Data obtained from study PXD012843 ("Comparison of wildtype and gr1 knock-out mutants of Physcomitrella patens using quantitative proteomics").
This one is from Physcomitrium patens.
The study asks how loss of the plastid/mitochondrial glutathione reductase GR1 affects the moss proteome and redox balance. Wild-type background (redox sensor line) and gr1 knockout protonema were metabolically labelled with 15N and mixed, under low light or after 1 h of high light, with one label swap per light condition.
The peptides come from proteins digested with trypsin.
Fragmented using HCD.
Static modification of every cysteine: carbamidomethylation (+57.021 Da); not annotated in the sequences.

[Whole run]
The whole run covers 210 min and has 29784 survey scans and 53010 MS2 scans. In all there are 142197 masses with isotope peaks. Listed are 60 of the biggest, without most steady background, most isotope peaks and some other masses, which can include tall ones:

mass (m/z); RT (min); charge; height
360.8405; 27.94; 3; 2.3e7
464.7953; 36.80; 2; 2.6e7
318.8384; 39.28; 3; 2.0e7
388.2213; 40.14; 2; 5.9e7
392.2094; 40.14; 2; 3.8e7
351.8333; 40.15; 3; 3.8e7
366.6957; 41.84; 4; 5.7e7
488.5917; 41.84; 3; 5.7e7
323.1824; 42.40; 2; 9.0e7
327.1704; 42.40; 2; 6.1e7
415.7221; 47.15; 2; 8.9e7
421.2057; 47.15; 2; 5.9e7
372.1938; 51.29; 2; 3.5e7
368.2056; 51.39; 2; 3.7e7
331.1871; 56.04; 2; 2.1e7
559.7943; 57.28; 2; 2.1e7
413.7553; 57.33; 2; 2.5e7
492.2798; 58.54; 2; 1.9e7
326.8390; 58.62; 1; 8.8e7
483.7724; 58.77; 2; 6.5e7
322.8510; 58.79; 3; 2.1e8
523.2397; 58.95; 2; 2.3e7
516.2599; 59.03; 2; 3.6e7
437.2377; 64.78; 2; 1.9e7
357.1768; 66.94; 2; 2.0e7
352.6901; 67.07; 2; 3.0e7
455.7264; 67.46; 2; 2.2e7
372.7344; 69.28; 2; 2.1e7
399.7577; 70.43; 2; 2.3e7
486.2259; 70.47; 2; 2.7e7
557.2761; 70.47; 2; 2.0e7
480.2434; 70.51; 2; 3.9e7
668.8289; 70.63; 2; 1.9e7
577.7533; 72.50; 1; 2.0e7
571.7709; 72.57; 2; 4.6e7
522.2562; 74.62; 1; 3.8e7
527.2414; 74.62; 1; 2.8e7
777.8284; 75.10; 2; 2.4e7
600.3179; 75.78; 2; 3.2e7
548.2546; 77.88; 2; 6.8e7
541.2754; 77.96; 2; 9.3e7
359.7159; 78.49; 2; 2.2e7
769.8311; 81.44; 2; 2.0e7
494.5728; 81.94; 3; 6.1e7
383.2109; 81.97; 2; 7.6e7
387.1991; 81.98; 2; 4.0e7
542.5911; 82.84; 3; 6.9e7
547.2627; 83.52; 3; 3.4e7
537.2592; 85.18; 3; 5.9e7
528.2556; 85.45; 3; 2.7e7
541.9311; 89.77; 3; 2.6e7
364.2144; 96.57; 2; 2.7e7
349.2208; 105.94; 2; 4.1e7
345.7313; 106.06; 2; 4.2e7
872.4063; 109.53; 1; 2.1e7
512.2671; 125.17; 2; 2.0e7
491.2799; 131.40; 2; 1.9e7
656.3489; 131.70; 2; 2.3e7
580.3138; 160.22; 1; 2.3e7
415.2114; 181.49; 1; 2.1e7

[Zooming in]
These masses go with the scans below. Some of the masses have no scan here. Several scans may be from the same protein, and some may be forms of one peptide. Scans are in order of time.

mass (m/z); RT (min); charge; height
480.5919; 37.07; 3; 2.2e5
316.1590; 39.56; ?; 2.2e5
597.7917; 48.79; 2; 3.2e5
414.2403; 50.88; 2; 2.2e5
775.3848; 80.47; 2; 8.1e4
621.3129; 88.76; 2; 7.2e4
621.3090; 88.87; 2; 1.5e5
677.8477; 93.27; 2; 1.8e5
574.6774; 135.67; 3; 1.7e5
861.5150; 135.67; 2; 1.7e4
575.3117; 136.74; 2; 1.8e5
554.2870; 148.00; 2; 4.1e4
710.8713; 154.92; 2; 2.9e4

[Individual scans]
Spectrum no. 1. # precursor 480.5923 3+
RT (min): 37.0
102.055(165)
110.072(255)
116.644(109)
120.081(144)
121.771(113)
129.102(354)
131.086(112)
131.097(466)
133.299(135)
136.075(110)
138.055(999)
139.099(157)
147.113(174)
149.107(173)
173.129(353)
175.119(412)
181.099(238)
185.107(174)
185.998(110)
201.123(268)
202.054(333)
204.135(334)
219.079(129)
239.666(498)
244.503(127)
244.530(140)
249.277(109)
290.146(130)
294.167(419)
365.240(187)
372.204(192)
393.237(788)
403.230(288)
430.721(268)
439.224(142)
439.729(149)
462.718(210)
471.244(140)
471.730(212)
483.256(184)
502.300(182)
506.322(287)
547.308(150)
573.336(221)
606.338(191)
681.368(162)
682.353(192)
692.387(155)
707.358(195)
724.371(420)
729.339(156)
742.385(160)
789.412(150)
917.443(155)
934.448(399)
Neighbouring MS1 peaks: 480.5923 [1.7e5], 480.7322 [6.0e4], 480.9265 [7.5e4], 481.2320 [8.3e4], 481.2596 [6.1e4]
Rank 1: RHVIGESNETIGK 99%
From: Triosephosphate isomerase (PHYPA_003771, A9RB04)
Peak identities:
102.055 → immonium E
110.072 → immonium H
129.102 → y1-H2O
147.113 → y1
201.123 → y4-NH3++
204.135 → y2
294.167 → b2
365.240 → a3
393.237 → b3
439.224 → y8++
439.729 → y8++ isotope
506.322 → b4
547.308 → y5
692.387 → b6
934.448 → y9

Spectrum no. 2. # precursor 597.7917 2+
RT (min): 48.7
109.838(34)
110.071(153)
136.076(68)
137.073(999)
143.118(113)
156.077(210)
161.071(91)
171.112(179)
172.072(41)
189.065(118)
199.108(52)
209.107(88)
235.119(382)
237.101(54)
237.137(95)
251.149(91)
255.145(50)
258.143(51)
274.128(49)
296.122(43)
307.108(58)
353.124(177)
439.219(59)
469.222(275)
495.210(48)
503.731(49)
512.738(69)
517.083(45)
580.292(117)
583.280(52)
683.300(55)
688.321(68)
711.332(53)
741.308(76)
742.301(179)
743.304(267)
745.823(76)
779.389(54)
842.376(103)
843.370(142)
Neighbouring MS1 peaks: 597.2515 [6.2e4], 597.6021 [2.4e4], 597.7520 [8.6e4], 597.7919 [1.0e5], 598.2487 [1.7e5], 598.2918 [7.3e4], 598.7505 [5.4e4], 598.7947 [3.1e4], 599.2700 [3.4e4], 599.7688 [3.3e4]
Rank 1: VASPEQAQEVH 99%
From: Triosephosphate isomerase (PHYPA_003771, A9RB04)
Peak identities:
110.071 → immonium H
143.118 → a2
156.077 → y1
171.112 → b2
255.145 → y2
258.143 → b3
469.222 → y8++
503.731 → y9-H2O++
512.738 → y9++
583.280 → y5
683.300 → internal PEQAQE
711.332 → y6

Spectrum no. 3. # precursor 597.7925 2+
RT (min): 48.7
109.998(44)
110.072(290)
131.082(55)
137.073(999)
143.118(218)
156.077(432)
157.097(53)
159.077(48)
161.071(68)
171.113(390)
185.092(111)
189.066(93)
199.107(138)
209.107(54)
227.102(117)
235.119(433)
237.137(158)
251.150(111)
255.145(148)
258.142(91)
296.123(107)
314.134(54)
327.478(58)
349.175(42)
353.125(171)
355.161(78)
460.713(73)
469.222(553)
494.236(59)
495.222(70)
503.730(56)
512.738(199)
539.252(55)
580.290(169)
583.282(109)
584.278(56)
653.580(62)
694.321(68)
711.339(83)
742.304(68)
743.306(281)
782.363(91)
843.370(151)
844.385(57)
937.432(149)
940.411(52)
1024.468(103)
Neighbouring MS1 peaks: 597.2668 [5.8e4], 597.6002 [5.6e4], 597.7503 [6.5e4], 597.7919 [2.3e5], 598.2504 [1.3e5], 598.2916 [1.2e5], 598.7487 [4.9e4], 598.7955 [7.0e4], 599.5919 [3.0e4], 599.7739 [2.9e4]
The same precursor as scan 2 and at about the same time. Shared peaks include that scan's b2, b3, y1, y2, y5, y6, y8++ and y9++.
Rank 1: VASPEQAQEVH 99%
From: Triosephosphate isomerase (PHYPA_003771, A9RB04)
Peak identities:
110.072 → immonium H
131.082 → internal AS-CO
143.118 → a2
156.077 → y1
157.097 → internal SP-CO
159.077 → internal AS
171.113 → b2
185.092 → internal SP
199.107 → internal PE-CO
227.102 → internal PE
255.145 → y2
258.142 → b3
296.123 → internal SPE-H2O
314.134 → internal SPE
355.161 → internal PEQ
460.713 → y8-NH3++
469.222 → y8++
494.236 → y4-H2O
495.222 → y4-NH3
503.730 → y9-H2O++
512.738 → y9++
539.252 → y10-H2O++
583.282 → y5
694.321 → y6-NH3
711.339 → y6
937.432 → y8
1024.468 → y9

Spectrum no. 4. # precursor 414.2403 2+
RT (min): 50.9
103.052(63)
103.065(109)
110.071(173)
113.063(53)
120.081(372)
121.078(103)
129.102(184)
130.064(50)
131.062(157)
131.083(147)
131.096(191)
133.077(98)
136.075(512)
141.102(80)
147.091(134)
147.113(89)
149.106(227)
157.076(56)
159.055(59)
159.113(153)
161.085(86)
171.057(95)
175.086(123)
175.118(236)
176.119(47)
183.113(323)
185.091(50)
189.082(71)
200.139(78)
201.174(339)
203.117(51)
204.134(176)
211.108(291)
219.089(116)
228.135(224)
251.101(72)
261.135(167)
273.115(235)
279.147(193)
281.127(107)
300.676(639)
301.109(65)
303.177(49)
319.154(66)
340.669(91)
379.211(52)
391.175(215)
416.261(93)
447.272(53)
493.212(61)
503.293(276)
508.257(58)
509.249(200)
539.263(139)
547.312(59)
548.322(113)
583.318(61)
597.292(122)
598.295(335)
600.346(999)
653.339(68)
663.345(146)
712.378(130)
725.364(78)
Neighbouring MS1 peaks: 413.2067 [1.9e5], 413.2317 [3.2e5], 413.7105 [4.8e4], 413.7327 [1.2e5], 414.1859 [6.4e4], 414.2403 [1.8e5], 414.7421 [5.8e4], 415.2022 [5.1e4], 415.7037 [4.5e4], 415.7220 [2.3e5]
Rank 1: LNPSLQR 95%
From: ABC transporter domain-containing protein (LOC112291547, A0A7I4ANB0)
Peak identities:
175.118 → y1
200.139 → a2
211.108 → b2-NH3
228.135 → b2
300.676 → y5++
303.177 → y2
416.261 → y3
503.293 → y4
583.318 → y5-NH3
600.346 → y5

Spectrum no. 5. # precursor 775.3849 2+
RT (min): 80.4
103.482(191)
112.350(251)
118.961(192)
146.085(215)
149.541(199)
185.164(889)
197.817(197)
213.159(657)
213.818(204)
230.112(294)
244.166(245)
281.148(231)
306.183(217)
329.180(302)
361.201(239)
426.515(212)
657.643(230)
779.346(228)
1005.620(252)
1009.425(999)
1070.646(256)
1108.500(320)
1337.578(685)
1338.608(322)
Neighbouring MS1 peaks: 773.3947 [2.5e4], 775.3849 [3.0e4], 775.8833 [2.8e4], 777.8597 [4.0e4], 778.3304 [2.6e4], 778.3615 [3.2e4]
Rank 1: IVTGAVTEDSESVDK 90%
From: Uncharacterized protein (PHYPA_027219, A0A2K1I9U6)
Peak identities:
185.164 → a2
213.159 → b2
230.112 → internal TGA
329.180 → internal VTGA
361.201 → y3
779.346 → y7
1009.425 → y9
1108.500 → y10
1337.578 → y13

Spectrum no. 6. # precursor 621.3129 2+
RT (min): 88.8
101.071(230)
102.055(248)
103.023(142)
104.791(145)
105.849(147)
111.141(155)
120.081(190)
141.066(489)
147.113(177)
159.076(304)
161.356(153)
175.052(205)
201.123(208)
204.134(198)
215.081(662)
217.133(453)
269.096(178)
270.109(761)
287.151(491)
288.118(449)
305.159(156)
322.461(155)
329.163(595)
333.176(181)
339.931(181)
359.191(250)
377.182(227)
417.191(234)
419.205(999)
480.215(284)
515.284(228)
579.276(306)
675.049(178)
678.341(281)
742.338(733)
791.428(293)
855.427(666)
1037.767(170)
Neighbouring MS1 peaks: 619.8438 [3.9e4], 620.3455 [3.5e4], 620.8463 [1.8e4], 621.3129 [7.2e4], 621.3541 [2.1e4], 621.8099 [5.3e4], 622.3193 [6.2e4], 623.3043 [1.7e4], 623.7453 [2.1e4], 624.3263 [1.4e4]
Rank 1: GTEVLYVM(ox)EGK 90%
From: Germin-like protein (LOC112275806, A0A7I3ZHZ8)
Peak identities:
102.055 → immonium E
141.066 → b2-H2O
147.113 → y1
159.076 → b2
204.134 → y2
270.109 → b3-H2O
288.118 → b3
333.176 → y3
419.205 → y7-H2O++
480.215 → y4
515.284 → y5-CH4SO
579.276 → y5
678.341 → y6-CH4SO
742.338 → y6
791.428 → y7-CH4SO
855.427 → y7

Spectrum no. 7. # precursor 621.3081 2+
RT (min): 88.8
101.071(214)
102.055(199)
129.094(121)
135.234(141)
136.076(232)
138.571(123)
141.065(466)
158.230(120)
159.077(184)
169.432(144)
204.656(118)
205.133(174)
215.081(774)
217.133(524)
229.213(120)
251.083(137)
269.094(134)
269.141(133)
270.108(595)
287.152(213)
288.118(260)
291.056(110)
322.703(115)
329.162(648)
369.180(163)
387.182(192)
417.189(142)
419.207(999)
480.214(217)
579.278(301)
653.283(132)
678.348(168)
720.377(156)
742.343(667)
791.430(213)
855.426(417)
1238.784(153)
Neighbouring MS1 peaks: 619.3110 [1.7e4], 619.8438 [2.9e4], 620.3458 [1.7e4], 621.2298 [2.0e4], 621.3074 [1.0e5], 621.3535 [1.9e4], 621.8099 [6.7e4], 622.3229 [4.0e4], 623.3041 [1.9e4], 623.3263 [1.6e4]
The same precursor as scan 6 and at about the same time. Shared peaks include scan 6's b2, b3, y4, y5, y6 and y7.
Rank 1: GTEVLYVM(ox)EGK 99%
From: Germin-like protein (LOC112275806, A0A7I3ZHZ8)
Peak identities:
102.055 → immonium E
136.076 → immonium Y
141.065 → b2-H2O
159.077 → b2
270.108 → b3-H2O
288.118 → b3
369.180 → b4-H2O
387.182 → b4
419.207 → y7-H2O++
480.214 → y4
579.278 → y5
678.348 → y6-CH4SO
742.343 → y6
791.430 → y7-CH4SO
855.426 → y7

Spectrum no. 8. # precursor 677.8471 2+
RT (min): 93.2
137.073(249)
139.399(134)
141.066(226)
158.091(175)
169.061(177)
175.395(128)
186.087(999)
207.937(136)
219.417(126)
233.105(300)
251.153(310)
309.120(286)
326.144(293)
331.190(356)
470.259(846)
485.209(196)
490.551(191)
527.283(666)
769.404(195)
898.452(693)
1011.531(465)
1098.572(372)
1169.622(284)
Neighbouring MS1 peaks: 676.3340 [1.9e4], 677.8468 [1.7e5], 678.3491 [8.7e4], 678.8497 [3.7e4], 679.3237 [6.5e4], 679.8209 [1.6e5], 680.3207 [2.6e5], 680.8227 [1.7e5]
Rank 1: ANASIEEIGPPEK 99%
From: PsbP C-terminal domain-containing protein (LOC112281636, A0A2K1KMX7)
Peak identities:
158.091 → a2
169.061 → b2-NH3
186.087 → b2
326.144 → b4-H2O
470.259 → y4
527.283 → y5
769.404 → y7
898.452 → y8
1011.531 → y9
1098.572 → y10
1169.622 → y11

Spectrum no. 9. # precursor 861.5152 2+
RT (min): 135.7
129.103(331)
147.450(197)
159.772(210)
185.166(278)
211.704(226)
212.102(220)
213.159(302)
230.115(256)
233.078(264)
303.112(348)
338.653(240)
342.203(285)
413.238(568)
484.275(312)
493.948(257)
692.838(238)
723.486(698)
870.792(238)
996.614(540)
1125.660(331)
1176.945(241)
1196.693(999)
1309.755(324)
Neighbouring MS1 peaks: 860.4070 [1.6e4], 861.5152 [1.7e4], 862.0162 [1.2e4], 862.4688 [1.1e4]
Rank 1: VLEAIAETTAPLRPLK 90%
From: RRM domain-containing protein (LOC112287837, A0A7I4A2A4)
Peak identities:
129.103 → y1-H2O
185.166 → a2
213.159 → b2
342.203 → b3
413.238 → b4
723.486 → y6
996.614 → y9
1125.660 → y10
1196.693 → y11

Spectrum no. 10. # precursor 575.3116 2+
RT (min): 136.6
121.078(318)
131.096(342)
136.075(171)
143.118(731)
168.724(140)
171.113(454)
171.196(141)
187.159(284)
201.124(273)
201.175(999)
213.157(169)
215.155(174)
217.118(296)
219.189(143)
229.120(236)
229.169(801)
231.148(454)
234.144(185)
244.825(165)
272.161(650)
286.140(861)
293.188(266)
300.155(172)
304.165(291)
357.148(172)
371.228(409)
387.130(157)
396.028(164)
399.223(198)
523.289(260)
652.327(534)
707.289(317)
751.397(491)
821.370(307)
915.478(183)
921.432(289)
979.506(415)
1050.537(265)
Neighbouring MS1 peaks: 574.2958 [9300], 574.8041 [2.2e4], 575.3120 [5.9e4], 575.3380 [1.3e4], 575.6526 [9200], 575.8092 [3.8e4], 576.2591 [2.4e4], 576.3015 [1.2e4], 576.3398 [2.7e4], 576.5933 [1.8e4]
Rank 1: VADLVEAFASK 99%
From: ABC transporter domain-containing protein (LOC112291547, A0A7I4ANB0)
Peak identities:
143.118 → a2
171.113 → b2
217.118 → y2-NH3
234.144 → y2
286.140 → b3
300.155 → internal ADL
371.228 → a4
399.223 → b4
523.289 → y5
652.327 → y6
751.397 → y7
979.506 → y9
1050.537 → y10

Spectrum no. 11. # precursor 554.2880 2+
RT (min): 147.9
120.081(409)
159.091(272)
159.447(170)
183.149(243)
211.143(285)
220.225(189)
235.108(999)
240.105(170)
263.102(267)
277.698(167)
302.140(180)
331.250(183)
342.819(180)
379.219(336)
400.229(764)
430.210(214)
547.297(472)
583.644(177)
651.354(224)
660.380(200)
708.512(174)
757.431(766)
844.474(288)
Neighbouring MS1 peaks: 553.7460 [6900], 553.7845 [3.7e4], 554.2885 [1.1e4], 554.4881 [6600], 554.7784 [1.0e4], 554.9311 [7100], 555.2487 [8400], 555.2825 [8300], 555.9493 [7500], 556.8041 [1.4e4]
Rank 1: DFSPLFPGAR selected as M+1 99%
From: Uncharacterized protein (LOC112289682, A9SRN5)
Peak identities:
120.081 → immonium F
183.149 → internal PL-CO
211.143 → internal PL
235.108 → a2
263.102 → b2
379.219 → y7++
400.229 → y4
547.297 → y5
660.380 → y6
757.431 → y7
844.474 → y8

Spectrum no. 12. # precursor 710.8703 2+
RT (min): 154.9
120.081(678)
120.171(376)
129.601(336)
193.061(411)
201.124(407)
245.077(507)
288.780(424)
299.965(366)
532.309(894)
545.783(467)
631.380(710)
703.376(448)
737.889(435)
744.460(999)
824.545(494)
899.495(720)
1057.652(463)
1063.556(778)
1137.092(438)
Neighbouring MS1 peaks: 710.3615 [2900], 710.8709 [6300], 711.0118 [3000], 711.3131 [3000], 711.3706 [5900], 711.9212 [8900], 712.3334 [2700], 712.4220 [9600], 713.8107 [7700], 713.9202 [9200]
Rank 1: EDIDGFLVGGASLK 90%
From: Triosephosphate isomerase (PHYPA_003771, A9RB04)
Peak identities:
120.081 → immonium F
245.077 → b2
532.309 → y6
631.380 → y7
744.460 → y8

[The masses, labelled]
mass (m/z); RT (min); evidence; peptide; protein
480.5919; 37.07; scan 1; RHVIGESNETIGK; Triosephosphate isomerase (A9RB04)
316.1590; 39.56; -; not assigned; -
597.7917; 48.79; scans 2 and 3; VASPEQAQEVH; Triosephosphate isomerase (A9RB04)
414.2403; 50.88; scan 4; LNPSLQR; ABC transporter domain-containing protein (A0A7I4ANB0)
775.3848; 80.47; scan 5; IVTGAVTEDSESVDK; Uncharacterized protein (A0A2K1I9U6)
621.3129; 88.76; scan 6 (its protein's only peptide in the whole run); GTEVLYVM(ox)EGK; Germin-like protein (A0A7I3ZHZ8) (rests on one peptide)
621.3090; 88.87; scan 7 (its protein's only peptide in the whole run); GTEVLYVM(ox)EGK; Germin-like protein (A0A7I3ZHZ8) (rests on one peptide)
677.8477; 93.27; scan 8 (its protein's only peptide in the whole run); ANASIEEIGPPEK; PsbP C-terminal domain-containing protein (A0A2K1KMX7) (rests on one peptide)
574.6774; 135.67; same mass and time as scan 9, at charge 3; VLEAIAETTAPLRPLK; RRM domain-containing protein (A0A7I4A2A4)
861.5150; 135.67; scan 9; VLEAIAETTAPLRPLK; RRM domain-containing protein (A0A7I4A2A4)
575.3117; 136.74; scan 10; VADLVEAFASK; ABC transporter domain-containing protein (A0A7I4ANB0)
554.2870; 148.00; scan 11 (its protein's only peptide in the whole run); DFSPLFPGAR selected as M+1; Uncharacterized protein (A9SRN5) (rests on one peptide)
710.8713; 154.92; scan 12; EDIDGFLVGGASLK; Triosephosphate isomerase (A9RB04)

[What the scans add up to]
- Scans 1, 2, 3 and 12: 3 peptides of Triosephosphate isomerase (PHYPA_003771, A9RB04). These scans cover residues 100-112, 176-186 and 225-238 of its 256 residues.
- Scans 4 and 10: 2 peptides of ABC transporter domain-containing protein (LOC112291547, A0A7I4ANB0). These scans cover residues 424-434 and 596-602 of its 761 residues.